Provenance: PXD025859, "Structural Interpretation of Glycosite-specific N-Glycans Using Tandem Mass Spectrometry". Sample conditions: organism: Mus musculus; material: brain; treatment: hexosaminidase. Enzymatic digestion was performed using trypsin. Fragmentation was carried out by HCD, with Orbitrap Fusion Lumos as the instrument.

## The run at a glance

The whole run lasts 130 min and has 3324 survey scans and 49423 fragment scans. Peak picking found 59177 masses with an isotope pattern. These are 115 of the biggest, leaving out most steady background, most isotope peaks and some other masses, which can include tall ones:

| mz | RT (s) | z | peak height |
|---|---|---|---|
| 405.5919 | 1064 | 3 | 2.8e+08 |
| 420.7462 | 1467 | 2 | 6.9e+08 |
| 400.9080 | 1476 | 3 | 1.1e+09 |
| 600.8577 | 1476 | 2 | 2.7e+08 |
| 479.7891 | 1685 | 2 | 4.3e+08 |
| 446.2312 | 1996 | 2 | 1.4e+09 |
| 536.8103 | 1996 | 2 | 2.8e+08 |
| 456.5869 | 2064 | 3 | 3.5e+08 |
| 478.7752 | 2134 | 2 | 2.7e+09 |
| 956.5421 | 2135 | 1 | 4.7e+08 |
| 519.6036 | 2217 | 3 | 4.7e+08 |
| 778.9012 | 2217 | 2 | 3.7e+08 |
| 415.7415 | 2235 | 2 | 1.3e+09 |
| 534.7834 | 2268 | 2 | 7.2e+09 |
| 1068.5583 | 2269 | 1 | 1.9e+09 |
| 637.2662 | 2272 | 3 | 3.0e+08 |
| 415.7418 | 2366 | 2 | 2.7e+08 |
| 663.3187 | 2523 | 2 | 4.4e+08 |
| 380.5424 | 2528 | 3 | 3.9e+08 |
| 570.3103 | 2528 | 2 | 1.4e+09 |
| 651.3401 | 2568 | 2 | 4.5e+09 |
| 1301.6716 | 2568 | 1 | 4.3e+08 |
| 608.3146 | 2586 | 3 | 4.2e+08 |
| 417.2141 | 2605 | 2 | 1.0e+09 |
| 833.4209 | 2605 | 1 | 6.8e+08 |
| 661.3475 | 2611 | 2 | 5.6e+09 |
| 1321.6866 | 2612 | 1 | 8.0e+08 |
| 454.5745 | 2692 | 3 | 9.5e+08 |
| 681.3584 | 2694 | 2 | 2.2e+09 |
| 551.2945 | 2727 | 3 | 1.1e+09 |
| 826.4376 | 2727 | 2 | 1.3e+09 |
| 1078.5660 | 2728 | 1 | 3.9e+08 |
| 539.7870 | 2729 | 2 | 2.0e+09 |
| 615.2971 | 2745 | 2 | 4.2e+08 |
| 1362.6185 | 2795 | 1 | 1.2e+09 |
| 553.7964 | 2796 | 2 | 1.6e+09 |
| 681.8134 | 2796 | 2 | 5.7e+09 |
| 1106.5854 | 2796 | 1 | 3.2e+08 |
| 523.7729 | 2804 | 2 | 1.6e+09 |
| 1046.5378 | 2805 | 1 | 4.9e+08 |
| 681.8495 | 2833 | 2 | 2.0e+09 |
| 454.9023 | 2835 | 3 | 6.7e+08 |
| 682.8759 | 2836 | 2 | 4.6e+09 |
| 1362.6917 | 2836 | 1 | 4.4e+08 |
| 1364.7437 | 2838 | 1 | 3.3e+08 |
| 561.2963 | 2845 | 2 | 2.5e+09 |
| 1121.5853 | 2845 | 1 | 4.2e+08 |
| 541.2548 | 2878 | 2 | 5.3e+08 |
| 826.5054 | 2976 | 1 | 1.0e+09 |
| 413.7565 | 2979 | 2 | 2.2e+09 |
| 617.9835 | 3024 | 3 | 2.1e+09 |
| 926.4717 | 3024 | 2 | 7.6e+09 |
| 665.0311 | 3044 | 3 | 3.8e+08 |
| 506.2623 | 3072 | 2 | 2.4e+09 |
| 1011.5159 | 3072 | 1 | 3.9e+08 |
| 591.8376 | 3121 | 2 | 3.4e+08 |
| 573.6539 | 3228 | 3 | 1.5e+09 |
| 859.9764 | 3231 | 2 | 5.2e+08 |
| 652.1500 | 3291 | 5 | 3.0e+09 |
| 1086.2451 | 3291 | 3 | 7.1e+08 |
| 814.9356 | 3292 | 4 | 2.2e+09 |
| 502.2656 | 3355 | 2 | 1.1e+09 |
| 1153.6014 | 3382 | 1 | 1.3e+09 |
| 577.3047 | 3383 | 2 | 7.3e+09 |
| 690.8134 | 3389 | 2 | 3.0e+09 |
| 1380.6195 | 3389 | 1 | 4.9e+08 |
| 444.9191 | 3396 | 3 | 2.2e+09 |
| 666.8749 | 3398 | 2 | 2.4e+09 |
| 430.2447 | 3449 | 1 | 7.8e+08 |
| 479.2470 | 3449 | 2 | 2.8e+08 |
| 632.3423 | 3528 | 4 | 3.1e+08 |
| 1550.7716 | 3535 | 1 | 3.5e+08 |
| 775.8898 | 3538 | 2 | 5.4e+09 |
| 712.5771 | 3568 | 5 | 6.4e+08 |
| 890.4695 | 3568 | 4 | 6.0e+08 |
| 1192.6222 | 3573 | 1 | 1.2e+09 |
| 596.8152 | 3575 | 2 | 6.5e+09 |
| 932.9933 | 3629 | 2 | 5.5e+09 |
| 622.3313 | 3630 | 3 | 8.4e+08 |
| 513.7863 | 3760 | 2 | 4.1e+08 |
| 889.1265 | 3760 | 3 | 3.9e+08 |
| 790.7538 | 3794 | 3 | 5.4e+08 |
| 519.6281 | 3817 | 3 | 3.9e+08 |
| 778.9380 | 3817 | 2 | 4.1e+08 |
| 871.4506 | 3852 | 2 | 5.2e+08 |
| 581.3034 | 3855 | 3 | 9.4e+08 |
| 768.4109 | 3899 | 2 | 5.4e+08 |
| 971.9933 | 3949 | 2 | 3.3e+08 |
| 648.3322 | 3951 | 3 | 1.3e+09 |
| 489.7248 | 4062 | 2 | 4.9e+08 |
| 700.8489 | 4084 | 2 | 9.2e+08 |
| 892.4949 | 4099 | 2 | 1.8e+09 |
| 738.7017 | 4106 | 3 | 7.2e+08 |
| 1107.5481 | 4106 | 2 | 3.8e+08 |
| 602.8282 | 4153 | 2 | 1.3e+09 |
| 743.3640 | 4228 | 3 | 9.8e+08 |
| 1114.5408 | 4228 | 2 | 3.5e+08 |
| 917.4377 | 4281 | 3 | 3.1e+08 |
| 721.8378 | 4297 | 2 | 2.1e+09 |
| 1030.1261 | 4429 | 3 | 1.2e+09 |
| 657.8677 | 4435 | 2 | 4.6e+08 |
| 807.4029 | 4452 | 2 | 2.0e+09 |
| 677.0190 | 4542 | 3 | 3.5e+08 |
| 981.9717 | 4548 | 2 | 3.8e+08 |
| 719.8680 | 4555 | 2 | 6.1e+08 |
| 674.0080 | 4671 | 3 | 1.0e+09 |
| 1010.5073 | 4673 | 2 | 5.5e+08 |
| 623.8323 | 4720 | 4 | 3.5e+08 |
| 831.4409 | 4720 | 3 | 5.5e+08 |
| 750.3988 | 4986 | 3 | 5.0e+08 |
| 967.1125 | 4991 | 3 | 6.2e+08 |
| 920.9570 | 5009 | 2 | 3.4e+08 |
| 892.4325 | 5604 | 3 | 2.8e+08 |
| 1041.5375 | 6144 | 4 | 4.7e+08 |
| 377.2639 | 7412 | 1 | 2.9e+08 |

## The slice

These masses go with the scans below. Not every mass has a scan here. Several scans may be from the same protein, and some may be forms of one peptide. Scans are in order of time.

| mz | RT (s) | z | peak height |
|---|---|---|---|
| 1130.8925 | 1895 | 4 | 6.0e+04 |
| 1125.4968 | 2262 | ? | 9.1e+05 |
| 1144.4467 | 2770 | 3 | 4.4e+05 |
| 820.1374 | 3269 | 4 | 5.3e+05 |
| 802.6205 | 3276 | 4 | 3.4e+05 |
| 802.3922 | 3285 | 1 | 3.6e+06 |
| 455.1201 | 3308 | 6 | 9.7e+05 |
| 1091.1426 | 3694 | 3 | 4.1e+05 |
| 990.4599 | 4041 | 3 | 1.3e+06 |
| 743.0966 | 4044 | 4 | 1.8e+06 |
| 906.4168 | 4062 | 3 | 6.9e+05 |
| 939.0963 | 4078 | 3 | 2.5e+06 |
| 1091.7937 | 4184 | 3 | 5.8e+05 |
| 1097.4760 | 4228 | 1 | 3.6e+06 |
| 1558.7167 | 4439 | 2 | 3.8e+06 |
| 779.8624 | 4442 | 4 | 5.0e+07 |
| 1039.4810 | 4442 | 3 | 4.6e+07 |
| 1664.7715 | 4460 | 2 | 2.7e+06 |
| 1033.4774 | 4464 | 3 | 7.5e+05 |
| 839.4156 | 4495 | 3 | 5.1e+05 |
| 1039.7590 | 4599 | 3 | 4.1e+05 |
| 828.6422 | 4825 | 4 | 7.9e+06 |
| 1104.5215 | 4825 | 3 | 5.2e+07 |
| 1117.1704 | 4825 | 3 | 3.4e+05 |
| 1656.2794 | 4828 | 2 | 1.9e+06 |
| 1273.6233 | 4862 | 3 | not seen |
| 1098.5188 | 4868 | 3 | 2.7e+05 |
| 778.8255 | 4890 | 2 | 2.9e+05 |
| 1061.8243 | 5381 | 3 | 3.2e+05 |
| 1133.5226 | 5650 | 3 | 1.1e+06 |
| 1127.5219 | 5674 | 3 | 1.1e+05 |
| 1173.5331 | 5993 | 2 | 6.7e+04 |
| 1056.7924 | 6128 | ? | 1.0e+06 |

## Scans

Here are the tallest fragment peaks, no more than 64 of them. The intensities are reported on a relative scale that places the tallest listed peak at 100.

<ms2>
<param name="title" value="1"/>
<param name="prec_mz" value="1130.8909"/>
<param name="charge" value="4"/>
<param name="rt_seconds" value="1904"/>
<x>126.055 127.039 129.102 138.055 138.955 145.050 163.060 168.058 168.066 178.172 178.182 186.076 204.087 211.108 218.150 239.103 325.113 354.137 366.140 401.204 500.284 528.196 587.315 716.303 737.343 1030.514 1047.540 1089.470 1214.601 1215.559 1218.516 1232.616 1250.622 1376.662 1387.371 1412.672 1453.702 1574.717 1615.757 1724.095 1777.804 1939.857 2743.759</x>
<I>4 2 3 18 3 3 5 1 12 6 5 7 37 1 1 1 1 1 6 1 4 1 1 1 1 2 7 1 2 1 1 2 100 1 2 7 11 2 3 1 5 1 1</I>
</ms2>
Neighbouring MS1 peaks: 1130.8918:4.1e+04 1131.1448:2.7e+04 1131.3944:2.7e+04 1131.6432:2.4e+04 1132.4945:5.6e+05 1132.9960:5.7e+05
Candidate peptides: no peptide assigned

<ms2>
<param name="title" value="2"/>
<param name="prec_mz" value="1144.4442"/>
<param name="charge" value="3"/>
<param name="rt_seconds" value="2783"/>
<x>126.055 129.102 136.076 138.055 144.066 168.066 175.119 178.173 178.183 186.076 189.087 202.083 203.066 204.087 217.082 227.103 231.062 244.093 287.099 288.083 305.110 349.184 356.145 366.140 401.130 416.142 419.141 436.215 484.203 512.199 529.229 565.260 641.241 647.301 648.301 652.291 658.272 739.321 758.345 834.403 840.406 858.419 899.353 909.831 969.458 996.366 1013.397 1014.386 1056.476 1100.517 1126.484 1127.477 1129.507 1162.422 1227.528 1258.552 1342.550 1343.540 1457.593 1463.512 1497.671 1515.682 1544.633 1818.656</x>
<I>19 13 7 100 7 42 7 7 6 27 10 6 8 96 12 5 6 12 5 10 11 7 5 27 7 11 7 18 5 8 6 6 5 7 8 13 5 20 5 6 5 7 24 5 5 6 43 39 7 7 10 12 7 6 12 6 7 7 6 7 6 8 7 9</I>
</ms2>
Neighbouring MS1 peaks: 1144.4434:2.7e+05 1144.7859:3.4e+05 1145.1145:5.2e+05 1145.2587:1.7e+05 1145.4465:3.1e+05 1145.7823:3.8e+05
Candidate peptides:
1) SESDYSDGDNDSINSTSNSNDTINC(cam)SSESSSR [0.45]
2) SESDYSDGDNDSLNSTSNSNDTINC(cam)SSESSSR [0.45]
Leucine and isoleucine cannot be told apart here.
Source protein: IQ motif and SEC7 domain-containing protein 1 (Iqsec1, Q8R0S2)
Peaks accounted for, assuming the first: y1 at 175.119, y3 at 349.184, y4 at 436.215, y5 at 565.260, y6 at 652.291, y7 at 739.321, y8 at 899.353, y9 at 1013.397, y10 at 1126.484, y11 at 1227.528, y12 at 1342.550, b2 at 217.082, b4 at 419.141, y9-17 at 996.366, b4-18 at 401.130, a2 at 189.087, GDN internal at 287.099, DGD internal at 288.083, imm. Y at 136.076

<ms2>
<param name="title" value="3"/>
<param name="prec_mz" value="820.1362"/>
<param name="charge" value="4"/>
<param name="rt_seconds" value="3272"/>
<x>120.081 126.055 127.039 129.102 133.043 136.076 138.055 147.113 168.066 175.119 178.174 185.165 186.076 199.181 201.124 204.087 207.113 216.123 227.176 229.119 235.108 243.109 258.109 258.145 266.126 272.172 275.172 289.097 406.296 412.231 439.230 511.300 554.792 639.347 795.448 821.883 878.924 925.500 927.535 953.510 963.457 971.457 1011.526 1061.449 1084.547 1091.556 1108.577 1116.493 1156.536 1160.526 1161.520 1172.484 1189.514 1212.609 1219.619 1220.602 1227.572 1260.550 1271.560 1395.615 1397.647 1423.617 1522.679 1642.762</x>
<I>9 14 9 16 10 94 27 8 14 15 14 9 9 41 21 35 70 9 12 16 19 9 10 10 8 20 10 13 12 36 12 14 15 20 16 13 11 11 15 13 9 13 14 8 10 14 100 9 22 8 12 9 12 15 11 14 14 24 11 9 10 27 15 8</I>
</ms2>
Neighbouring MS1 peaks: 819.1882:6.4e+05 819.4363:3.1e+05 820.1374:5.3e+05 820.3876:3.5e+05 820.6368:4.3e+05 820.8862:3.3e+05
Candidate peptides:
1) AYQETSGHLESGYVISGTC(cam)Q(deam)PSEGNLVHQK [0.90]
Source protein: Isoform 4 of Microtubule-associated protein 4 (Map4, P27546-4) (or a close relative)
Peaks accounted for: y1 at 147.113, y2 at 275.172, y3 at 412.231, y4 at 511.300, y7 at 795.448, y9 at 1011.526, y10 at 1108.577, y10^2+ at 554.792, y12 at 1397.647, y15 at 1642.762, y15^2+ at 821.883, b2 at 235.108, b10 at 1116.493, b12 at 1260.550, b13 at 1423.617, b14 at 1522.679, y1-18 at 129.102, y2-17 at 258.145, y10-17 at 1091.556, y11-18 at 1219.619, y11-17 at 1220.602, a2 at 207.113, a13 at 1395.615, IS internal at 201.124, QE internal at 258.109, HQ internal at 266.126, imm. C(cam) at 133.043, imm. Y at 136.076

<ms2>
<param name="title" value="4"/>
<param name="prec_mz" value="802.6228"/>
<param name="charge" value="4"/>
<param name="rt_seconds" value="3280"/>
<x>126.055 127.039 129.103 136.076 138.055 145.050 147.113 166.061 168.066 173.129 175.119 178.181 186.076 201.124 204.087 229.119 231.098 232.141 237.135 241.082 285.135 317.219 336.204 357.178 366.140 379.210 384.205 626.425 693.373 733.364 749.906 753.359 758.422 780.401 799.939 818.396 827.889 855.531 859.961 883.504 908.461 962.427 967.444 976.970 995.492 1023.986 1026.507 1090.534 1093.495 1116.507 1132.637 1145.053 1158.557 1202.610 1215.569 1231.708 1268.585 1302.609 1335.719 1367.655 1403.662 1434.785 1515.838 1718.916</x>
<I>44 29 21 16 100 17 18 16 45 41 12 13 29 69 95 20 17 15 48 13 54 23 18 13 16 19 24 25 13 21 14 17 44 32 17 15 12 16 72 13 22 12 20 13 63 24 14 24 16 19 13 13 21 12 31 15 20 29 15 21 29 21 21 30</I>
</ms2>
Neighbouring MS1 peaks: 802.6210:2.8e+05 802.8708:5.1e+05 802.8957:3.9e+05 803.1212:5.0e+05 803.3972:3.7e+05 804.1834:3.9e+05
Candidate peptides:
1) EESSGEGSGVEILANRPYTDGPGGN(deam)GQYTHK [0.55]
Source protein: Membrane-associated phosphatidylinositol transfer protein 1 (Pitpnm1, O35954), if the peptide is right
Peaks accounted for: y1 at 147.113, y6 at 733.364, y9 at 962.427, y11 at 1116.507, y18^2+ at 967.444, y19^2+ at 1023.986, y21^2+ at 1145.053, y1-18 at 129.103, b2-18 at 241.082, a2 at 231.098, imm. Y at 136.076

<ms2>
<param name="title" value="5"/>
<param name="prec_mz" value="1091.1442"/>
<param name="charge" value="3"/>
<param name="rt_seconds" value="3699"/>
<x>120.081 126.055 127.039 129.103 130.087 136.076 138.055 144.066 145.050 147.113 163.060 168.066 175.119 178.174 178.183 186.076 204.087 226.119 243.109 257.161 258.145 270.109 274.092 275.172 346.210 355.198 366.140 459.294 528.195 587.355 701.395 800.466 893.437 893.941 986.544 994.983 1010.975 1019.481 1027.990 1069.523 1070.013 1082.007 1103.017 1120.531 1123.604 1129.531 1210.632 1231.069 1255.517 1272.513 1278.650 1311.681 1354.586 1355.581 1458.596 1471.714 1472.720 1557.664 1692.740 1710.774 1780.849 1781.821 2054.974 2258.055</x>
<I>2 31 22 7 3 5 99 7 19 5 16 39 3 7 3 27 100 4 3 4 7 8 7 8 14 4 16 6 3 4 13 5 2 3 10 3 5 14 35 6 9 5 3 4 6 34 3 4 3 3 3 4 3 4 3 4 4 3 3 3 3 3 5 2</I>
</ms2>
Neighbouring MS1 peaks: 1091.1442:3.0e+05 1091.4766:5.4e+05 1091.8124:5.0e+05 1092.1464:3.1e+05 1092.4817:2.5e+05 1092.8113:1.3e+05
Candidate peptides:
1) GPDLSNC(cam)TSHWVNQLAQK with an N-glycan of about 1216 Da, composition not settled [0.90]
Source protein: Adhesion G protein-coupled receptor L2 (Adgrl2, Q8JZZ7)
Peaks accounted for: y1 at 147.113, y2 at 275.172, y3 at 346.210, y4 at 459.294, y5 at 587.355, y6 at 701.395, y7 at 800.466, y8 at 986.544, y9 at 1123.604, y10 at 1210.632, y11 at 1311.681, y12 at 1471.714, y15^2+ at 893.437, b3 at 270.109, b11 at 1255.517, b12 at 1354.586, y1-18 at 129.103, y1-17 at 130.087, y2-18 at 257.161, y2-17 at 258.145, b15-17 at 1692.740, HexNAc fragment at 138.055, HexNAc fragment at 144.066, HexNAc-2H2O at 168.066, HexNAc-H2O at 186.076, HexNAc at 204.087, HexHexNAc at 366.140, Hex2HexNAc at 528.195, Y0^2+ at 1027.990, Y1^2+ at 1129.531, Y2^2+ at 1231.069, Y0 at 2054.974, Y1 at 2258.055, NQ internal at 243.109, y15^2+ isotope at 893.941, b12 isotope at 1355.581, y12 isotope at 1472.720

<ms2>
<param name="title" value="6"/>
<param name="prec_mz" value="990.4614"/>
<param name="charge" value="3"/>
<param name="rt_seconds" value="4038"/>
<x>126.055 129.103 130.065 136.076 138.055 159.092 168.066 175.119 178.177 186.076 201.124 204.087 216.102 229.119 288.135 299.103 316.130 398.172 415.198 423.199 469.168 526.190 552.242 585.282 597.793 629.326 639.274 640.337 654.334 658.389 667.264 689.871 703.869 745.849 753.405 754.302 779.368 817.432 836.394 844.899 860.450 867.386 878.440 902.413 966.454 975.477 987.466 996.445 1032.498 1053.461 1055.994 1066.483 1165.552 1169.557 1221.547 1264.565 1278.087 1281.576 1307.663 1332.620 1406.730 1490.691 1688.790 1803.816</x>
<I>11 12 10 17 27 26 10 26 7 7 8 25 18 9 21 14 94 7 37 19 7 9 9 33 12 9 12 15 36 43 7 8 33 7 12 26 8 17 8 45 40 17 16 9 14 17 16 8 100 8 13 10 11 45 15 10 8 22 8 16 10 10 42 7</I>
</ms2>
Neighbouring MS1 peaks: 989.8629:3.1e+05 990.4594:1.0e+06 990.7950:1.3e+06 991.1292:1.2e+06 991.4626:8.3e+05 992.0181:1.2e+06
Candidate peptides:
1) WEVISDEHGIDPTGTYHGDSDLQLER [0.99]
Source protein: Tubulin beta-4A chain (Tubb4a, Q9D6F9) (or a close relative)
Peaks accounted for: y1 at 175.119, y5 at 658.389, y7 at 860.450, y8 at 975.477, y9 at 1032.498, y10 at 1169.557, y10^2+ at 585.282, y11 at 1332.620, y13 at 1490.691, y13^2+ at 745.849, y15 at 1688.790, y15^2+ at 844.899, y16 at 1803.816, y16^2+ at 902.413, y18^2+ at 987.466, y19^2+ at 1055.994, y22^2+ at 1221.547, y23^2+ at 1278.087, b2 at 316.130, b3 at 415.198, b8 at 996.445, b9 at 1053.461, b11 at 1281.576, y15-17^2+ at 836.394, a2 at 288.135, IS internal at 201.124, EV internal at 229.119, HGID internal at 423.199, SDEH internal at 469.168, imm. Y at 136.076, imm. W at 159.092

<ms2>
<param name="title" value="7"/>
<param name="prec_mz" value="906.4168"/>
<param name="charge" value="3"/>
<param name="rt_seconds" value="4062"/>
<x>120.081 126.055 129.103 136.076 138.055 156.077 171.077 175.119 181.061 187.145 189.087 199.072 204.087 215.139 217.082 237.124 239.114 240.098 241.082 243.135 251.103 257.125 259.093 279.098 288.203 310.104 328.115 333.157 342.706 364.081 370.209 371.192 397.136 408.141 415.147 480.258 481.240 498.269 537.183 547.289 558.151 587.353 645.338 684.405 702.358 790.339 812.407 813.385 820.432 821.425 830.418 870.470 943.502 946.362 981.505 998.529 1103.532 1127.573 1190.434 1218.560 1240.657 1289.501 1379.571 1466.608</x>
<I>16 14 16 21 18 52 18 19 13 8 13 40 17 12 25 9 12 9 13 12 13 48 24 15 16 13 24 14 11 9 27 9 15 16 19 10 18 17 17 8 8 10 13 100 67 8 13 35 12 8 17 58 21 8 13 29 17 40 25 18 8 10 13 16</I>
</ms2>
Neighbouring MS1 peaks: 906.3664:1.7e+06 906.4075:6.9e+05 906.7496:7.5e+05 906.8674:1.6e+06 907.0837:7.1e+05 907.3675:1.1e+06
Candidate peptides:
1) GKDEEEEEEDVSTLEQGEPGLELR [0.90]
Source protein: E3 ubiquitin-protein ligase HECW1 (Hecw1, Q8K4P8)
Peaks accounted for: y1 at 175.119, y2 at 288.203, y5 at 587.353, y6 at 684.405, y6^2+ at 342.706, y8 at 870.470, y9 at 998.529, y10 at 1127.573, y11 at 1240.657, b8 at 946.362, b10 at 1190.434, b11 at 1289.501, y9-17 at 981.505, LEQ internal at 371.192

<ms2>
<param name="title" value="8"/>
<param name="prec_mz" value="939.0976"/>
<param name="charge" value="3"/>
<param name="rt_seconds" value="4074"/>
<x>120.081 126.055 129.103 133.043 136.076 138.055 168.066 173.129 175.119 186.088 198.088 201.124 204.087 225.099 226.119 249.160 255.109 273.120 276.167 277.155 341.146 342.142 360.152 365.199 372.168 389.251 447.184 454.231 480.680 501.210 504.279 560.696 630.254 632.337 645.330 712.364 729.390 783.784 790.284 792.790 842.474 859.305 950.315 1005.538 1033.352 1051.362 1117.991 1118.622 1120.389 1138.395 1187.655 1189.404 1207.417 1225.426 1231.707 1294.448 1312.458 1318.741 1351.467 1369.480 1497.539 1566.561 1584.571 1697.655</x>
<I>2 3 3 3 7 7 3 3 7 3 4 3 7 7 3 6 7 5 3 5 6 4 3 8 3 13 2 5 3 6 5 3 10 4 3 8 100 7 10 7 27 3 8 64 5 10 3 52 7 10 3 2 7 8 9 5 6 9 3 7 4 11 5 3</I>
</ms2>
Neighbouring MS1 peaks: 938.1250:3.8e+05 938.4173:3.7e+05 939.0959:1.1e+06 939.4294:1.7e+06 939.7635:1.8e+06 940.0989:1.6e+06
Candidate peptides:
1) HSFEEC(cam)C(cam)TSSSGQSIIYIPQDITR [0.99]
Source protein: Inositol polyphosphate-4-phosphatase type I A (Inpp4a, Q9EPW0)
Peaks accounted for: y1 at 175.119, y2 at 276.167, y3 at 389.251, y4 at 504.279, y5 at 632.337, y6 at 729.390, y6^2+ at 365.199, y7 at 842.474, y8 at 1005.538, y9 at 1118.622, y10 at 1231.707, y11 at 1318.741, b2 at 225.099, b3 at 372.168, b4 at 501.210, b5 at 630.254, b6 at 790.284, b7 at 950.315, b8 at 1051.362, b9 at 1138.395, b10 at 1225.426, b11 at 1312.458, b12 at 1369.480, b13 at 1497.539, b14 at 1584.571, b14^2+ at 792.790, b15 at 1697.655, y6-17 at 712.364, b8-18 at 1033.352, b9-18 at 1120.389, b9-18^2+ at 560.696, b10-18 at 1207.417, b11-18 at 1294.448, b12-18 at 1351.467, b14-18 at 1566.561, b14-18^2+ at 783.784, SI-28 internal at 173.129, GQ internal at 186.088, SI internal at 201.124, PQ internal at 226.119, IY-28 internal at 249.160, SGQ-18 internal at 255.109, SGQ internal at 273.120, IY internal at 277.155, PQD internal at 341.146, SSGQ internal at 360.152, IPQD internal at 454.231, imm. F at 120.081, imm. C(cam) at 133.043, imm. Y at 136.076

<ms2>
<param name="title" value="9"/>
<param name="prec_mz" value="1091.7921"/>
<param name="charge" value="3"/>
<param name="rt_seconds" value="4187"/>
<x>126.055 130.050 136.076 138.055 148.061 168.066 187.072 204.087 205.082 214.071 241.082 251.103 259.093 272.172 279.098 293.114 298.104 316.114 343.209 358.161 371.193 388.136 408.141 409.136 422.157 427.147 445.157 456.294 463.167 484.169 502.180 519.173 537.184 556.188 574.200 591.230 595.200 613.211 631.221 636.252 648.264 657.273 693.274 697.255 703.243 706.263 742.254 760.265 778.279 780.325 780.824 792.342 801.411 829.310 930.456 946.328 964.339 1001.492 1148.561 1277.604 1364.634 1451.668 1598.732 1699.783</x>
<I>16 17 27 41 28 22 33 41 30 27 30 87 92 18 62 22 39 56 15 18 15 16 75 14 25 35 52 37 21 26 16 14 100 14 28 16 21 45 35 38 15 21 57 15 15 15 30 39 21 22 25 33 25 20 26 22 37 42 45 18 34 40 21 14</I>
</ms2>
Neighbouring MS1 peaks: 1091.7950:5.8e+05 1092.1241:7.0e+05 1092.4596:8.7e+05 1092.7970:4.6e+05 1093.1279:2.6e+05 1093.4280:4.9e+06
Candidate peptides:
1) RTDS(ph)THSSNESEYTFSSEFAETEDIAPR [0.35]
2) RTDSTHS(ph)SNESEYTFSSEFAETEDIAPR [0.15]
3) RT(ph)DSTHSSNESEYTFSSEFAETEDIAPR [0.15]
4) RTDST(ph)HSSNESEYTFSSEFAETEDIAPR [0.10]
Localization is not certain.
Source protein: Unconventional myosin-Va (Myo5a, Q99104), if the peptide is right
Peaks accounted for, assuming the first: y2 at 272.172, y3 at 343.209, y4 at 456.294, y7 at 801.411, y8 at 930.456, y9 at 1001.492, y10 at 1148.561, y11 at 1277.604, y12 at 1364.634, y13 at 1451.668, y14 at 1598.732, y15 at 1699.783, b12^2+ at 706.263, b12-98^2+ at 657.273, b12-18^2+ at 697.255, b14-18^2+ at 829.310, EDI internal at 358.161, imm. Y at 136.076

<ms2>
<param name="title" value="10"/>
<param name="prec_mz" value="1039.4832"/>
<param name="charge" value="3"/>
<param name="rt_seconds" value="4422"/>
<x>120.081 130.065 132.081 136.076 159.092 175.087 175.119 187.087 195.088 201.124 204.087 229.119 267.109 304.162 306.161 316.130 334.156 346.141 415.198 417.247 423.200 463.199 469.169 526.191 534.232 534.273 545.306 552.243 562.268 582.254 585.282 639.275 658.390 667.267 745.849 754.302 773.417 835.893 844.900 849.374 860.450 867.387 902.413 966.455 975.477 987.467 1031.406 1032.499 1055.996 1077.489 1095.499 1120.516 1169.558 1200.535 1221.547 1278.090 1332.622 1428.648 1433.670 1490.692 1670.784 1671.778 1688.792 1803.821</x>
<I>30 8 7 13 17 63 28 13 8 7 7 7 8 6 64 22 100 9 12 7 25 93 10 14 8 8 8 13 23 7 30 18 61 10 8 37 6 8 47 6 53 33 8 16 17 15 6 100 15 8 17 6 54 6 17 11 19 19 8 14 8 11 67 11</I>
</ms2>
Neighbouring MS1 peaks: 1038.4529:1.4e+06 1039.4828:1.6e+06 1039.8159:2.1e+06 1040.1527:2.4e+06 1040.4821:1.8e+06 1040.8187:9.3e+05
Against scan 6, the neutral mass is about 147.07 Da heavier. The peaks in common include that scan's y15, y15^2+, y16, y16^2+, y18^2+, y19^2+, y22^2+ and y23^2+. Shifted by that mass: that scan's b2 to 463.199 (b3 here), b3 to 562.268 (b4 here), b9 to 1200.535 (b10 here), b11 to 1428.648 (b12 here).
Candidate peptides:
1) FWEVISDEHGIDPTGTYHGDSDLQLER [0.99]
Source protein: Tubulin beta-4A chain (Tubb4a, Q9D6F9) (or a close relative)
Peaks accounted for: y1 at 175.119, y2 at 304.162, y3 at 417.247, y4 at 545.306, y5 at 658.390, y6 at 773.417, y7 at 860.450, y8 at 975.477, y9 at 1032.499, y10 at 1169.558, y10^2+ at 585.282, y11 at 1332.622, y12 at 1433.670, y13 at 1490.692, y13^2+ at 745.849, y15 at 1688.792, y15^2+ at 844.900, y16 at 1803.821, y16^2+ at 902.413, y18^2+ at 987.467, y19^2+ at 1055.996, y20^2+ at 1120.516, y22^2+ at 1221.547, y23^2+ at 1278.090, b2 at 334.156, b3 at 463.199, b4 at 562.268, b10 at 1200.535, b12 at 1428.648, y15-18 at 1670.784, y15-17 at 1671.778, y15-18^2+ at 835.893, a2 at 306.161, a4 at 534.273, HG internal at 195.088, IS internal at 201.124, EV internal at 229.119, EH internal at 267.109, WE internal at 316.130, WEV internal at 415.198, HGID internal at 423.200, SDEH internal at 469.169, imm. F at 120.081, imm. Y at 136.076, imm. W at 159.092

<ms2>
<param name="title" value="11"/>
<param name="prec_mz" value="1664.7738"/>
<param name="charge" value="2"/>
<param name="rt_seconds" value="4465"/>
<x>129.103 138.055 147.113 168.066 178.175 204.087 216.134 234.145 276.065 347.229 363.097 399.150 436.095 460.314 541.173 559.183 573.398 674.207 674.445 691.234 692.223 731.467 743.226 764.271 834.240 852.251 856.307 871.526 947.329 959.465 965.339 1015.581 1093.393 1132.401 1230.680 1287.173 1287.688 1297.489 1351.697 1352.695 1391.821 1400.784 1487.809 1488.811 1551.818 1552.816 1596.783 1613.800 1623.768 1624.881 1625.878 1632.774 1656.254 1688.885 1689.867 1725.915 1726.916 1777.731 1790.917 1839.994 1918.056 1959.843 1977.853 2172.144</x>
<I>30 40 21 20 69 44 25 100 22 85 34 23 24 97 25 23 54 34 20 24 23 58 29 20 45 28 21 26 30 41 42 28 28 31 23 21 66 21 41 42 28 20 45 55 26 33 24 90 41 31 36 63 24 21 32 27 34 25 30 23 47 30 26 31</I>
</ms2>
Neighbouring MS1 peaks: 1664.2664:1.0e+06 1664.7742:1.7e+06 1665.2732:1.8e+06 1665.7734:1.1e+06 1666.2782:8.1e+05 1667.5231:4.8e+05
Candidate peptides:
1) EAESC(cam)DC(cam)LQGFQ(deam)LTHSLGGGTGSGM(ox)GTLLISK [0.30]
2) EAESC(cam)DC(cam)LQGFQ(deam)LTHSLGGGTGSGM(ox)GTLLLSK [0.30]
3) EAESC(cam)DC(cam)LQGFQLTHSLGGGTGSGM(ox)GTLLISK selected as M+1 [0.10]
Source protein: Tubulin beta-4A chain (Tubb4a, Q9D6F9) (or a close relative), if the peptide is right
Peaks accounted for, assuming the first: y1 at 147.113, y2 at 234.145, y3 at 347.229, y4 at 460.314, y5 at 573.398, y6 at 674.445, y7 at 731.467, y15 at 1351.697, y17 at 1551.818, y18 at 1688.885, b6 at 692.223, b7 at 852.251, b8 at 965.339, b9 at 1093.393, b11 at 1297.489, b15 at 1777.731, b17 at 1977.853, y1-18 at 129.103, y2-18 at 216.134, y9-64 at 871.526, y11-64 at 1015.581, y14-64 at 1230.680, y15-64 at 1287.688, y16-64 at 1400.784, y17-64 at 1487.809, y19-64 at 1725.915, y23-64 at 2172.144, b4-18 at 399.150, b5-18 at 559.183, b6-18 at 674.207, b7-18 at 834.240, b8-18 at 947.329, b10-18 at 1132.401, b17-18 at 1959.843, prec-64^2+ at 1632.774, prec-17^2+ at 1656.254, C(cam)D internal at 276.065, SC(cam)D internal at 363.097, C(cam)DC(cam) internal at 436.095, y15 isotope at 1352.695, y17-64 isotope at 1488.811, y17 isotope at 1552.816, y19-64 isotope at 1726.916

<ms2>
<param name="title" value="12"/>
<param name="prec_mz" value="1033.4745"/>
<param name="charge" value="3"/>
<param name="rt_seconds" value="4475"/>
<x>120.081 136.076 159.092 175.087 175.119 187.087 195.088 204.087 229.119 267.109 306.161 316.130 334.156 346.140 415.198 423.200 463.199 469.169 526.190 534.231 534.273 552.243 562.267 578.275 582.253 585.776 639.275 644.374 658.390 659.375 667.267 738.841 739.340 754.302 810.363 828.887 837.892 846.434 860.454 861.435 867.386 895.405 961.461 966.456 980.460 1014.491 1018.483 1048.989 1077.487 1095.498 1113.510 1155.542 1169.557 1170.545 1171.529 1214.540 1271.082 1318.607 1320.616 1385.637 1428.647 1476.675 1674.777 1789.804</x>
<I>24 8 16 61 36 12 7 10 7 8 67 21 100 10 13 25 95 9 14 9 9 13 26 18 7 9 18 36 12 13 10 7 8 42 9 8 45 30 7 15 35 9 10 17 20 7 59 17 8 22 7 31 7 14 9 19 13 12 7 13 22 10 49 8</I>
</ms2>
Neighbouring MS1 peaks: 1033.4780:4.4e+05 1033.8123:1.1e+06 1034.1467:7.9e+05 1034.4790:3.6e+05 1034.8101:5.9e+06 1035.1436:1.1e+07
Candidate peptides:
1) FWEVISDEHGIDPT(-h2o)GTYHGDSDLQLER [0.10]
2) FWEVISDEHGIDPTGT(-h2o)YHGDSDLQLER [0.10]
3) FWEVISDEHGIDPTGTYHGD(-h2o)SDLQLER [0.10]
Localization is not certain.
Source protein: Tubulin beta-4A chain (Tubb4a, Q9D6F9) (or a close relative), if the peptide is right
Peaks accounted for, assuming the first: y1 at 175.119, y5 at 658.390, y7 at 860.454, y10 at 1169.557, y24^2+ at 1318.607, b2 at 334.156, b3 at 463.199, b4 at 562.267, b12 at 1428.647, y9-18 at 1014.491, a2 at 306.161, a4 at 534.273, WEV internal at 415.198, HGID internal at 423.200, SDEH internal at 469.169, imm. F at 120.081, imm. Y at 136.076, imm. W at 159.092

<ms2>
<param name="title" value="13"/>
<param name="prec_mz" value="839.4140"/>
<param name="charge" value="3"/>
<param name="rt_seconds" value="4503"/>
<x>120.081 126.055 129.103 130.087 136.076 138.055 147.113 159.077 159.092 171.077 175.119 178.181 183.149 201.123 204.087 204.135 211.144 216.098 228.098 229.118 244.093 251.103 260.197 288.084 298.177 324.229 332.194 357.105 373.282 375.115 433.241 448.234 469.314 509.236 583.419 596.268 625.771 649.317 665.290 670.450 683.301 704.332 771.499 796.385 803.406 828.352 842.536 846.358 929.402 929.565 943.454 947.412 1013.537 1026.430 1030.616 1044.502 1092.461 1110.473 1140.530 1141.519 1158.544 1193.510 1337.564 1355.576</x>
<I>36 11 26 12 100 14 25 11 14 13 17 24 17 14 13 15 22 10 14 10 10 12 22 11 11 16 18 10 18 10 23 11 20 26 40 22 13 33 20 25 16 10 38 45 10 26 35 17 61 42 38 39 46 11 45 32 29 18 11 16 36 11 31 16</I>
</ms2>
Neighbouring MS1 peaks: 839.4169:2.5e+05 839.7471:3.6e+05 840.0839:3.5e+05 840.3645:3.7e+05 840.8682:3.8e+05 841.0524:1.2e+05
Candidate peptides:
1) (ac)-TDIHSSYTYTGSMTSATSPIILK [0.99]
Source protein: Isoform 3 of Catenin alpha-2 (Ctnna2, Q61301-3)
Peaks accounted for: y1 at 147.113, y2 at 260.197, y3 at 373.282, y5 at 583.419, y6 at 670.450, y7 at 771.499, y8 at 842.536, y9 at 929.565, y10 at 1030.616, b4 at 509.236, b5 at 596.268, b6 at 683.301, b7 at 846.358, b8 at 947.412, b9 at 1110.473, b12 at 1355.576, y1-18 at 129.103, y1-17 at 130.087, b6-18 at 665.290, b7-18 at 828.352, b8-18 at 929.402, b9-18 at 1092.461, b10-18 at 1193.510, b11-18^2+ at 625.771, b12-18 at 1337.564, TG internal at 159.077, PI-28 internal at 183.149, DI-28 internal at 201.123, PI internal at 211.144, DI internal at 229.118, SY internal at 251.103, SPI internal at 298.177, PII internal at 324.229, imm. Y at 136.076

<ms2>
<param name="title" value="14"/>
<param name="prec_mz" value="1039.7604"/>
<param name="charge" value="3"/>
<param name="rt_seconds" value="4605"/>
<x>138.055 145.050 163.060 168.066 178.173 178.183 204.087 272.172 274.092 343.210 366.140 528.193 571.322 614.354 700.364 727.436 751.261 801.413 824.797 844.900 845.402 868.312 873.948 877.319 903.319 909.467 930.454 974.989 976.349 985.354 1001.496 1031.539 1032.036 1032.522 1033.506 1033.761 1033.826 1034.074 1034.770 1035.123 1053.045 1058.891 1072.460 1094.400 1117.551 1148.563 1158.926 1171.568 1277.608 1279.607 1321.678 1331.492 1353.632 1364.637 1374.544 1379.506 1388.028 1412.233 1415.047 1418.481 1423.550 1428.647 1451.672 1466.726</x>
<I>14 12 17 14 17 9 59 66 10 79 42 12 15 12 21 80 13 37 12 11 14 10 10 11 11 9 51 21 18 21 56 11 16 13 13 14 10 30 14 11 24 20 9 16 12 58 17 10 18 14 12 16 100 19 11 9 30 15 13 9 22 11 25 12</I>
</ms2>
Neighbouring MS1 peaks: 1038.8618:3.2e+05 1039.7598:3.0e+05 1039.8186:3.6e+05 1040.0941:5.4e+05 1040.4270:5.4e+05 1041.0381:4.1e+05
Candidate peptides:
1) T(ph)DSTHSSNESEYTFSSEFAETEDIAPR [0.30]
2) TDSTHS(ph)SNESEYTFSSEFAETEDIAPR [0.15]
3) TDS(ph)THSSNESEYTFSSEFAETEDIAPR [0.15]
4) TDSTHSSNESEY(ph)TFSSEFAETEDIAPR [0.15]
Localization is not certain.
Source protein: Unconventional myosin-Va (Myo5a, Q99104), if the peptide is right
Peaks accounted for, assuming the first: y2 at 272.172, y3 at 343.210, y5 at 571.322, y6 at 700.364, y7 at 801.413, y8 at 930.454, y9 at 1001.496, y10 at 1148.563, y11 at 1277.608, y12 at 1364.637, y13 at 1451.672, b12 at 1418.481, b15^2+ at 877.319, b17^2+ at 985.354, b18^2+ at 1058.891, b19^2+ at 1094.400, b20^2+ at 1158.926, b23^2+ at 1331.492, b24^2+ at 1388.028, b25^2+ at 1423.550, b13-18^2+ at 751.261, b14-18^2+ at 824.797, b15-18^2+ at 868.312, b17-18^2+ at 976.349, b24-17^2+ at 1379.506, b25-17^2+ at 1415.047, prec-18^3+ at 1033.761, prec-17^3+ at 1034.074

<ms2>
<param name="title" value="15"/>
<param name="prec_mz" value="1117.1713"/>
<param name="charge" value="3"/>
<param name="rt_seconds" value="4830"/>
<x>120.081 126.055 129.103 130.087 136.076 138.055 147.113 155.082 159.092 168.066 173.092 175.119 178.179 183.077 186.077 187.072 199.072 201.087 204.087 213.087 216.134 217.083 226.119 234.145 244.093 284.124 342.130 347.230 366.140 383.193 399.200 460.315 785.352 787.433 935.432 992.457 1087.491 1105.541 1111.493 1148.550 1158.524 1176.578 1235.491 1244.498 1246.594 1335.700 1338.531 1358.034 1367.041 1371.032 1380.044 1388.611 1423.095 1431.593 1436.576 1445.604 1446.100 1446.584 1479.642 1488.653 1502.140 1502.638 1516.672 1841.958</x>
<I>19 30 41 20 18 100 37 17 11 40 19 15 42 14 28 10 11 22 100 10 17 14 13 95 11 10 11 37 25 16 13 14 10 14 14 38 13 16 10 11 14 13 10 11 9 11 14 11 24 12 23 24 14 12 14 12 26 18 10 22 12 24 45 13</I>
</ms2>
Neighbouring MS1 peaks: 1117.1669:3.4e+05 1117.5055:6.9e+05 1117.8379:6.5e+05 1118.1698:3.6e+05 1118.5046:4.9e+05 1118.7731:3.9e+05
Candidate peptides:
1) EAESC(cam)DC(cam)LQGFQLTHSLGGGTGSGMGTLLISK + a calcium ion in place of two protons (+37.947 Da) (site open) [0.20]
2) EAESC(cam)DC(cam)LQGFQLTHSLGGGTGSGMGTLLLSK + a calcium ion in place of two protons (+37.947 Da) (site open) [0.20]
Leucine and isoleucine cannot be told apart here.
Source protein: Tubulin beta-4A chain (Tubb4a, Q9D6F9) (or a close relative), if the peptide is right
Peaks accounted for, assuming the first: y1 at 147.113, y2 at 234.145, y3 at 347.230, y4 at 460.315, y15 at 1335.700, b2 at 201.087, b24^2+ at 1244.498, b26^2+ at 1338.531, b28^2+ at 1445.604, b29^2+ at 1502.140, y1-18 at 129.103, y1-17 at 130.087, y2-18 at 216.134, b2-18 at 183.077, b24-18^2+ at 1235.491, b27-18^2+ at 1380.044, a2 at 173.092, prec-17^3+ at 1111.493, imm. F at 120.081, b28^2+ isotope at 1446.100, b29^2+ isotope at 1502.638

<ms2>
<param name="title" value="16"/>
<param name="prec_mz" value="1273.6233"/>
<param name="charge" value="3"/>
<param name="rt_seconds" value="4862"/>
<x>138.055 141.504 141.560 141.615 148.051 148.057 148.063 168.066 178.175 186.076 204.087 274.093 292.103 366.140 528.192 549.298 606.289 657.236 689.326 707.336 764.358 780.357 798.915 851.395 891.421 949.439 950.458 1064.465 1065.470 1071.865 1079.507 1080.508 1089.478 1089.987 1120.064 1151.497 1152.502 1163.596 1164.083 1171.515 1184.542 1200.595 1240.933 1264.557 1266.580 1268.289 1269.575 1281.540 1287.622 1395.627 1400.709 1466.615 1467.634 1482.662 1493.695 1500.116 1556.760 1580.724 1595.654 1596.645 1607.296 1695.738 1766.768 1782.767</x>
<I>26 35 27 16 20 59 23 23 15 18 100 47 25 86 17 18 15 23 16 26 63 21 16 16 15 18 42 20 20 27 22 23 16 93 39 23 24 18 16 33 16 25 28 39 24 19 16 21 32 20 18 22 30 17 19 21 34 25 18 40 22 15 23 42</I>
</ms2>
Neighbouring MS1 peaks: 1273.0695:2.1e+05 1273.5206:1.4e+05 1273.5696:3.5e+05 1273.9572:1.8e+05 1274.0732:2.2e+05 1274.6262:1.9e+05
Candidate peptides:
1) GSVQSFTPSPVEYNSPGLSSNSPVLSGSYSSGISSLSR [0.90]
Source protein: Dedicator of cytokinesis protein 4 (Dock4, P59764)
Peaks accounted for: y5 at 549.298, y12 at 1200.595, y13 at 1287.622, y14 at 1400.709, y16^2+ at 798.915, y23^2+ at 1120.064, y24^2+ at 1163.596, y31^2+ at 1556.760, y32^2+ at 1607.296, b6 at 606.289, b7 at 707.336, b9 at 891.421, b14 at 1493.695, b15 at 1580.724, b7-18 at 689.326

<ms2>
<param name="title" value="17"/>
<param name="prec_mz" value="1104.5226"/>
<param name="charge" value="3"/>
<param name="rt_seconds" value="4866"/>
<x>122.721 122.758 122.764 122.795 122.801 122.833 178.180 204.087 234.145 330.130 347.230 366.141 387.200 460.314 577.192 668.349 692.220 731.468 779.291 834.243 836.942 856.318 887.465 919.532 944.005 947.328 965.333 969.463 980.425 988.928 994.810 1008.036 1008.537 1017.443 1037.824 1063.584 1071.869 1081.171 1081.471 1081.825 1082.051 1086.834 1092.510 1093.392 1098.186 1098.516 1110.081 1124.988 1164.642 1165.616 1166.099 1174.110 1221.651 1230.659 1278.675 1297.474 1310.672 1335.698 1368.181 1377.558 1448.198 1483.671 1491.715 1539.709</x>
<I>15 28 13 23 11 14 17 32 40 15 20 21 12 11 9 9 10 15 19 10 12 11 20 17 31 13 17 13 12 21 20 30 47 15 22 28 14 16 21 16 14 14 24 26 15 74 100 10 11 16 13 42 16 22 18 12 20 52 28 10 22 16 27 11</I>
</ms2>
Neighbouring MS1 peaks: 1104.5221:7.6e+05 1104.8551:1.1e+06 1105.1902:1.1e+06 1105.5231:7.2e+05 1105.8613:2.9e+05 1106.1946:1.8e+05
Candidate peptides:
1) EAESC(cam)DC(cam)LQGFQLTHSLGGGTGSGMGTLLISK [0.90]
2) EAESC(cam)DC(cam)LQGFQLTHSLGGGTGSGMGTLLLSK [0.05]
Leucine and isoleucine cannot be told apart here.
Source protein: Tubulin beta-4A chain (Tubb4a, Q9D6F9) (or a close relative)
Peaks accounted for, assuming the first: y2 at 234.145, y3 at 347.230, y4 at 460.314, y7 at 731.468, y9 at 919.532, y11 at 1063.584, y12 at 1164.642, y13 at 1221.651, y14 at 1278.675, y15 at 1335.698, y15^2+ at 668.349, y18^2+ at 836.942, y19^2+ at 887.465, y20^2+ at 944.005, y21^2+ at 1008.036, y23^2+ at 1110.081, y24^2+ at 1174.110, y25^2+ at 1230.659, y26^2+ at 1310.672, y27^2+ at 1368.181, y28^2+ at 1448.198, y29^2+ at 1491.715, y29^3+ at 994.810, y30^3+ at 1037.824, b3 at 330.130, b5 at 577.192, b6 at 692.220, b8 at 965.333, b9 at 1093.392, b11 at 1297.474, b17^2+ at 988.928, b18^2+ at 1017.443, b21^2+ at 1124.988, b30^2+ at 1539.709, b7-18 at 834.243, b8-18 at 947.328, b17-17^2+ at 980.425, prec-18^3+ at 1098.516, y21^2+ isotope at 1008.537

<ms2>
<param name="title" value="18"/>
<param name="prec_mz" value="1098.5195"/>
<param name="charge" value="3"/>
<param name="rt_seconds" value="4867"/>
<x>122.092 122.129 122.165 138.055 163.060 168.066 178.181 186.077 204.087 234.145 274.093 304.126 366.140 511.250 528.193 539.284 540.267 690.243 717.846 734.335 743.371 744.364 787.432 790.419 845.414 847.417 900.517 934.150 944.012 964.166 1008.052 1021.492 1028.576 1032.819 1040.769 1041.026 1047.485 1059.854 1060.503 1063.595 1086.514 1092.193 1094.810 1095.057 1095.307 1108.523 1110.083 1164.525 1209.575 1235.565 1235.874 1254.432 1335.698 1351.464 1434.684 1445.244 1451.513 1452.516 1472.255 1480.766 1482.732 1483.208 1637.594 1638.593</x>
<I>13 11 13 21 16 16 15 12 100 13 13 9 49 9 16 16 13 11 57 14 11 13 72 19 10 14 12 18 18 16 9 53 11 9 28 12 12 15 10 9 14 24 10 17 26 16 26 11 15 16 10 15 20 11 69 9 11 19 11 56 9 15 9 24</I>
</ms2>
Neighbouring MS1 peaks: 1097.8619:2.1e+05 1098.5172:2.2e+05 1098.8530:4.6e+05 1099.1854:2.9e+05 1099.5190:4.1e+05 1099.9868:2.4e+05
Candidate peptides:
1) EAESC(cam)D(-h2o)C(cam)LQGFQLTHSLGGGTGSGMGTLLISK [0.15]
2) EAESC(cam)D(-h2o)C(cam)LQGFQLTHSLGGGTGSGMGTLLLSK [0.15]
Leucine and isoleucine cannot be told apart here.
Source protein: Tubulin beta-4A chain (Tubb4a, Q9D6F9) (or a close relative), if the peptide is right
Peaks accounted for, assuming the first: y2 at 234.145, y11 at 1063.595, y15 at 1335.698, y20^2+ at 944.012, y21^2+ at 1008.052, y23^2+ at 1110.083, y29^2+ at 1482.732

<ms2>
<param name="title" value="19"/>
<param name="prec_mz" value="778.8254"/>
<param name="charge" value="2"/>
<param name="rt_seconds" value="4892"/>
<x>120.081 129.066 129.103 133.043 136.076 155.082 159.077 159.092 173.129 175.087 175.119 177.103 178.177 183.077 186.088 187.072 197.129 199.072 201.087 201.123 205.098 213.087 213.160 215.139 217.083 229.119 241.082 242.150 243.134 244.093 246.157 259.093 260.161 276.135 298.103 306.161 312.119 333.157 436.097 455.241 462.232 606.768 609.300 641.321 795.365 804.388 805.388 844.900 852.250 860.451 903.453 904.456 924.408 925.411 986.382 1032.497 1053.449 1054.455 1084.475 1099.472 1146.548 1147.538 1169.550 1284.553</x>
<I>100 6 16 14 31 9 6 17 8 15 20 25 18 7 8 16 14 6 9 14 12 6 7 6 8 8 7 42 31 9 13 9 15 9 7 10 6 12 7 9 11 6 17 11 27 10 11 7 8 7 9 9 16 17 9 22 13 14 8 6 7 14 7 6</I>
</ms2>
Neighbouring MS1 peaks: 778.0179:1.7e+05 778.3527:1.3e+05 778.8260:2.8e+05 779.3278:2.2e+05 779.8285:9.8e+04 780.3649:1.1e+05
Candidate peptides:
1) EAESC(cam)DC(cam)LQGFQL [0.80]
Source protein: Tubulin beta-4A chain (Tubb4a, Q9D6F9) (or a close relative), if the peptide is right
Peaks accounted for: y2 at 260.161, b2 at 201.087, b7 at 852.250, y2-18 at 242.150, y2-17 at 243.134, b2-18 at 183.077, b3-18 at 312.119, QGF internal at 333.157, C(cam)DC(cam) internal at 436.097, imm. F at 120.081, imm. C(cam) at 133.043

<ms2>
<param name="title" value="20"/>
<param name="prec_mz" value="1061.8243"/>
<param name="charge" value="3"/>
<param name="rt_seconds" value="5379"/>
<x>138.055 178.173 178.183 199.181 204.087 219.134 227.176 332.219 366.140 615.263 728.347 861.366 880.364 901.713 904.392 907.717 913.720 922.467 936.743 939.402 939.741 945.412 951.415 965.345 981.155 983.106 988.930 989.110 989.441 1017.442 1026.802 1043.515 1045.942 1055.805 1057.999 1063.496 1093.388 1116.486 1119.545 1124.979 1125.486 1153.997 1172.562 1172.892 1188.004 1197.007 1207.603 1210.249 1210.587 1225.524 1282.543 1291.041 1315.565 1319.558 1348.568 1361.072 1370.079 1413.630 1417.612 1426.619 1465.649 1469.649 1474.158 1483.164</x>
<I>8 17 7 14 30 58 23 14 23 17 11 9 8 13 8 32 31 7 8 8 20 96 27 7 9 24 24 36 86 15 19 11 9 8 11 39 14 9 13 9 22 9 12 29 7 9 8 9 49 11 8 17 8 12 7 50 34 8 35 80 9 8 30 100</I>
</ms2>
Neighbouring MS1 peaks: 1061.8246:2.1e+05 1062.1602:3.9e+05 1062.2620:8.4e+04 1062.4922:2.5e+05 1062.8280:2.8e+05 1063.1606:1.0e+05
Candidate peptides:
1) EAESC(cam)DC(cam)LQGFQLTHSLGGGTGSGMGTLLIS [0.45]
2) EAESC(cam)DC(cam)LQGFQLTHSLGGGTGSGMGTLLLS [0.45]
Leucine and isoleucine cannot be told apart here.
Source protein: Tubulin beta-4A chain (Tubb4a, Q9D6F9) (or a close relative)
Peaks accounted for, assuming the first: y2 at 219.134, y3 at 332.219, y14 at 1207.603, b8 at 965.345, b9 at 1093.388, b17^2+ at 988.930, b18^2+ at 1017.442, b19^2+ at 1045.942, b21^2+ at 1124.979, b23^2+ at 1197.007, b24^2+ at 1225.524, b25^2+ at 1291.041, b26^2+ at 1319.558, b27^2+ at 1370.079, b28^2+ at 1426.619, b29^2+ at 1483.164, b15-17^2+ at 880.364, b23-18^2+ at 1188.004, b27-18^2+ at 1361.072, b28-18^2+ at 1417.612, b29-18^2+ at 1474.158, LL-28 internal at 199.181, LL internal at 227.176, b21^2+ isotope at 1125.486

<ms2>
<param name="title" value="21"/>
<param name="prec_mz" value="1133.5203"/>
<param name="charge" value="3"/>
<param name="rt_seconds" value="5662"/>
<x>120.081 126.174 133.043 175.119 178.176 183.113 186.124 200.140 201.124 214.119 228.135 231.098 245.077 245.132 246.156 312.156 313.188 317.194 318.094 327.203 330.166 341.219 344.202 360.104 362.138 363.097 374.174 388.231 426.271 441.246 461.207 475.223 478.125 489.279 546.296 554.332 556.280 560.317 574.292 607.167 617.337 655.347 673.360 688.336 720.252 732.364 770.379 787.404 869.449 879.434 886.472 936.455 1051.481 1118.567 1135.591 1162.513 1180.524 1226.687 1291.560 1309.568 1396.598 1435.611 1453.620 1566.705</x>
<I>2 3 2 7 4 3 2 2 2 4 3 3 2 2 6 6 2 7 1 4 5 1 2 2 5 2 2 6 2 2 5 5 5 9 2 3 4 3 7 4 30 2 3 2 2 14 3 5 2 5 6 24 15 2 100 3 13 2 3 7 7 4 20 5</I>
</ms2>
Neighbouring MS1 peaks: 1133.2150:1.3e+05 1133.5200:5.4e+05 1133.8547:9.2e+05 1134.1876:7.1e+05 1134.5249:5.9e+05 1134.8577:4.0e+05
Candidate peptides:
1) VTEMLVNVLNIC(cam)SDDELGSEEDGFDGATAAAR [0.99]
Source protein: Protein phosphatase 3 catalytic subunit alpha (Ppp3ca, P63328)
Peaks accounted for: y1 at 175.119, y2 at 246.156, y3 at 317.194, y4 at 388.231, y5 at 489.279, y6 at 560.317, y7 at 617.337, y8 at 732.364, y9 at 879.434, y10 at 936.455, y11 at 1051.481, y12 at 1180.524, y13 at 1309.568, y14 at 1396.598, y15 at 1453.620, y16 at 1566.705, b2 at 201.124, b3 at 330.166, b4 at 461.207, b5 at 574.292, b6 at 673.360, b7 at 787.404, b8 at 886.472, b11 at 1226.687, y12-18 at 1162.513, y13-18 at 1291.560, y15-18 at 1435.611, b2-18 at 183.113, b3-18 at 312.156, b5-18 at 556.280, b6-18 at 655.347, b7-17 at 770.379, b8-17 at 869.449, a5 at 546.296, VN-28 internal at 186.124, LN-28 internal at 200.140, VN internal at 214.119, LN internal at 228.135, TE internal at 231.098, DE internal at 245.077, ML internal at 245.132, VNV internal at 313.188, SDD internal at 318.094, LVN internal at 327.203, LNI internal at 341.219, MLV internal at 344.202, DDE internal at 360.104, TEM internal at 362.138, C(cam)SD internal at 363.097, EML internal at 374.174, LVNV internal at 426.271, NVLN internal at 441.246, TEML internal at 475.223, C(cam)SDD internal at 478.125, imm. F at 120.081, imm. C(cam) at 133.043

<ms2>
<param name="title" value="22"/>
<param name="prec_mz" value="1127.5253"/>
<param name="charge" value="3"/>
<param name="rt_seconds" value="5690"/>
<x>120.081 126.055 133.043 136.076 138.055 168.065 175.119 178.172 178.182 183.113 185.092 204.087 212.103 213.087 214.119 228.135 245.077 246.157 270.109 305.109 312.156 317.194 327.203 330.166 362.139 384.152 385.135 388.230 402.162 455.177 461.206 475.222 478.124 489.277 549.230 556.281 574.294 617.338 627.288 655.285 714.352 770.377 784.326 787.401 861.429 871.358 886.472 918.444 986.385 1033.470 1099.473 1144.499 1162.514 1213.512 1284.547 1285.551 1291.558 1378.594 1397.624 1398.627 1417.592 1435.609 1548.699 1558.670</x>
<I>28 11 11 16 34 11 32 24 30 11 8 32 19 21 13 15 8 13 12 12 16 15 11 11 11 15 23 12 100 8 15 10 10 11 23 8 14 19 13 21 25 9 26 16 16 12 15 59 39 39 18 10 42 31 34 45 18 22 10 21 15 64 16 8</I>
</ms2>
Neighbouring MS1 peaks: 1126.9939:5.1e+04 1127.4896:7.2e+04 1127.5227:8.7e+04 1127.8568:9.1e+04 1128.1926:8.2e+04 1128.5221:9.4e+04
Against scan 21, this peptide measures about 17.98 Da lighter. The peaks in common include that scan's b7, b8, y1, y2, y3, y4, y5 and y7. Shifted by that mass: scan 21's y12 to 1162.514, y13 to 1291.558, y14 to 1378.594, y15 to 1435.609, y16 to 1548.699.
Candidate peptides:
1) VTEMLVNVLNIC(cam)SDDELGSEEDGFD(-h2o)GATAAAR [0.90]
Source protein: Protein phosphatase 3 catalytic subunit alpha (Ppp3ca, P63328)
Peaks accounted for: y1 at 175.119, y2 at 246.157, y3 at 317.194, y4 at 388.230, y5 at 489.277, y7 at 617.338, y8 at 714.352, y9 at 861.429, y10 at 918.444, y11 at 1033.470, y12 at 1162.514, y13 at 1291.558, y14 at 1378.594, y15 at 1435.609, y16 at 1548.699, b3 at 330.166, b4 at 461.206, b5 at 574.294, b7 at 787.401, b8 at 886.472, y12-18 at 1144.499, y15-18 at 1417.592, b2-18 at 183.113, b3-18 at 312.156, b5-18 at 556.281, b7-17 at 770.377, VN internal at 214.119, LN internal at 228.135, DE internal at 245.077, LVN internal at 327.203, TEM internal at 362.139, TEML internal at 475.222, C(cam)SDD internal at 478.124, imm. F at 120.081, imm. C(cam) at 133.043

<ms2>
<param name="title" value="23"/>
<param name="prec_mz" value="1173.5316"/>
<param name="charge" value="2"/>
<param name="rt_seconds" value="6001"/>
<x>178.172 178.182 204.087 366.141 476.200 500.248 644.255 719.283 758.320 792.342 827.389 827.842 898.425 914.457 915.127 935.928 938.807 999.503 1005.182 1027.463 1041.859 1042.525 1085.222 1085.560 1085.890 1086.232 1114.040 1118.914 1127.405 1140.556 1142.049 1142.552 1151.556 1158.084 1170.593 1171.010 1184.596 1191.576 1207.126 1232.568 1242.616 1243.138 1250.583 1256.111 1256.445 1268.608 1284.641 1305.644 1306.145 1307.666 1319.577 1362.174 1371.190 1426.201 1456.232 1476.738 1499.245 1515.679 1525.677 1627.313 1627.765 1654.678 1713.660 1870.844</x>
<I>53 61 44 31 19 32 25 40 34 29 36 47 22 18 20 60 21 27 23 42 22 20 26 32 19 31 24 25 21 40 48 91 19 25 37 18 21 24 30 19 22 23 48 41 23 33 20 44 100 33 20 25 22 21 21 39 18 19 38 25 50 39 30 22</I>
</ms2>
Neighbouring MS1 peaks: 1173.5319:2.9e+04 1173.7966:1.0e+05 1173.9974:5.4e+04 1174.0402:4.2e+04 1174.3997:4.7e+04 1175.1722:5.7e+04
Candidate peptides:
1) SLGQNPTEAELQDMINEVDADG [0.90]
Source protein: Calmodulin-1 (Calm1, P0DP26) (or a close relative)
Peaks accounted for: y5 at 476.200, y7 at 719.283, y12 at 1319.577, b5 at 500.248, b8 at 827.389, b9 at 898.425, b10 at 1027.463, b11 at 1140.556, b12 at 1268.608, b15 at 1627.765, b17 at 1870.844

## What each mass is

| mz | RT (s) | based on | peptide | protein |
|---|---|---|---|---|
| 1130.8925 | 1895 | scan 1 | unknown | - |
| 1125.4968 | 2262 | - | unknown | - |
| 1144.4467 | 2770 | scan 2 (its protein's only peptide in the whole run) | SESDYSDGDNDSINSTSNSNDTINC(cam)SSESSSR (I or L uncertain) | Iqsec1 (rests on one peptide) |
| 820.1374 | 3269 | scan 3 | AYQETSGHLESGYVISGTC(cam)Q(deam)PSEGNLVHQK | Map4 (or a close relative) |
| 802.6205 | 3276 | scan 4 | EESSGEGSGVEILANRPYTDGPGGN(deam)GQYTHK (uncertain) | Pitpnm1, if the peptide is right |
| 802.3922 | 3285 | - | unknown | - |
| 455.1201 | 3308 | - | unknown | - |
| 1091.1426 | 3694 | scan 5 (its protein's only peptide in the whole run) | GPDLSNC(cam)TSHWVNQLAQK with an N-glycan of about 1216 Da, composition not settled | Adgrl2 (rests on one peptide) |
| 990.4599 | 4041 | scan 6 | WEVISDEHGIDPTGTYHGDSDLQLER | Tubb4a (or a close relative) |
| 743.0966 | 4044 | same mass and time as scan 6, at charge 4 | WEVISDEHGIDPTGTYHGDSDLQLER | Tubb4a (or a close relative) |
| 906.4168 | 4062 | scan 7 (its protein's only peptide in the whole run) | GKDEEEEEEDVSTLEQGEPGLELR | Hecw1 (rests on one peptide) |
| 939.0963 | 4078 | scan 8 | HSFEEC(cam)C(cam)TSSSGQSIIYIPQDITR | Inpp4a |
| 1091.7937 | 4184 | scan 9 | RTDS(ph)THSSNESEYTFSSEFAETEDIAPR (only a guess) | Myo5a, if the peptide is right |
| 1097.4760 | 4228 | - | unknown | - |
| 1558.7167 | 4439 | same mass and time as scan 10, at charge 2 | FWEVISDEHGIDPTGTYHGDSDLQLER | Tubb4a (or a close relative) |
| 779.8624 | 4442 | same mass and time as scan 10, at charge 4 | FWEVISDEHGIDPTGTYHGDSDLQLER | Tubb4a (or a close relative) |
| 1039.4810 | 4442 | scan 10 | FWEVISDEHGIDPTGTYHGDSDLQLER | Tubb4a (or a close relative) |
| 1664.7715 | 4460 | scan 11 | EAESC(cam)DC(cam)LQGFQ(deam)LTHSLGGGTGSGM(ox)GTLLISK (only a guess) | Tubb4a (or a close relative), if the peptide is right |
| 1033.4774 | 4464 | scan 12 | FWEVISDEHGIDPT(-h2o)GTYHGDSDLQLER (only a guess) | Tubb4a (or a close relative), if the peptide is right |
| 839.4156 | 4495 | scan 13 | (ac)-TDIHSSYTYTGSMTSATSPIILK | Ctnna2 |
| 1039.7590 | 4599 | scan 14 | T(ph)DSTHSSNESEYTFSSEFAETEDIAPR (only a guess) | Myo5a, if the peptide is right |
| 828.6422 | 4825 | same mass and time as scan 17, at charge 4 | EAESC(cam)DC(cam)LQGFQLTHSLGGGTGSGMGTLLISK | Tubb4a (or a close relative) |
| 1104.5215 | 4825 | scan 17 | EAESC(cam)DC(cam)LQGFQLTHSLGGGTGSGMGTLLISK | Tubb4a (or a close relative) |
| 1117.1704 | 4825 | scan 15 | EAESC(cam)DC(cam)LQGFQLTHSLGGGTGSGMGTLLISK + a calcium ion in place of two protons (+37.947 Da) (site open) (only a guess) | Tubb4a (or a close relative), if the peptide is right |
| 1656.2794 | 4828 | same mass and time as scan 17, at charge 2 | EAESC(cam)DC(cam)LQGFQLTHSLGGGTGSGMGTLLISK | Tubb4a (or a close relative) |
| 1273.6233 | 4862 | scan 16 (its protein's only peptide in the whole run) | GSVQSFTPSPVEYNSPGLSSNSPVLSGSYSSGISSLSR | Dock4 (rests on one peptide) |
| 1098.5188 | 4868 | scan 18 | EAESC(cam)D(-h2o)C(cam)LQGFQLTHSLGGGTGSGMGTLLISK (only a guess) | Tubb4a (or a close relative), if the peptide is right |
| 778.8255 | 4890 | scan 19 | EAESC(cam)DC(cam)LQGFQL (uncertain) | Tubb4a (or a close relative), if the peptide is right |
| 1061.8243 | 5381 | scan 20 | EAESC(cam)DC(cam)LQGFQLTHSLGGGTGSGMGTLLIS (I or L uncertain) | Tubb4a (or a close relative) |
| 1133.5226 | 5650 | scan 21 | VTEMLVNVLNIC(cam)SDDELGSEEDGFDGATAAAR | Ppp3ca |
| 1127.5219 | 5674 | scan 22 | VTEMLVNVLNIC(cam)SDDELGSEEDGFD(-h2o)GATAAAR | Ppp3ca |
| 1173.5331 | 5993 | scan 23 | SLGQNPTEAELQDMINEVDADG | Calm1 (or a close relative) |
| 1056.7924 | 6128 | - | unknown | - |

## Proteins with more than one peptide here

- Scans 6, 10, 17 and 20: 4 peptides of Tubulin beta-4A chain (Tubb4a, Q9D6F9). These scans cover residues 20-46 and 123-154 of its 444 residues. Each could also come from a close relative. Scans 11, 12, 15, 18 and 19 may belong here too.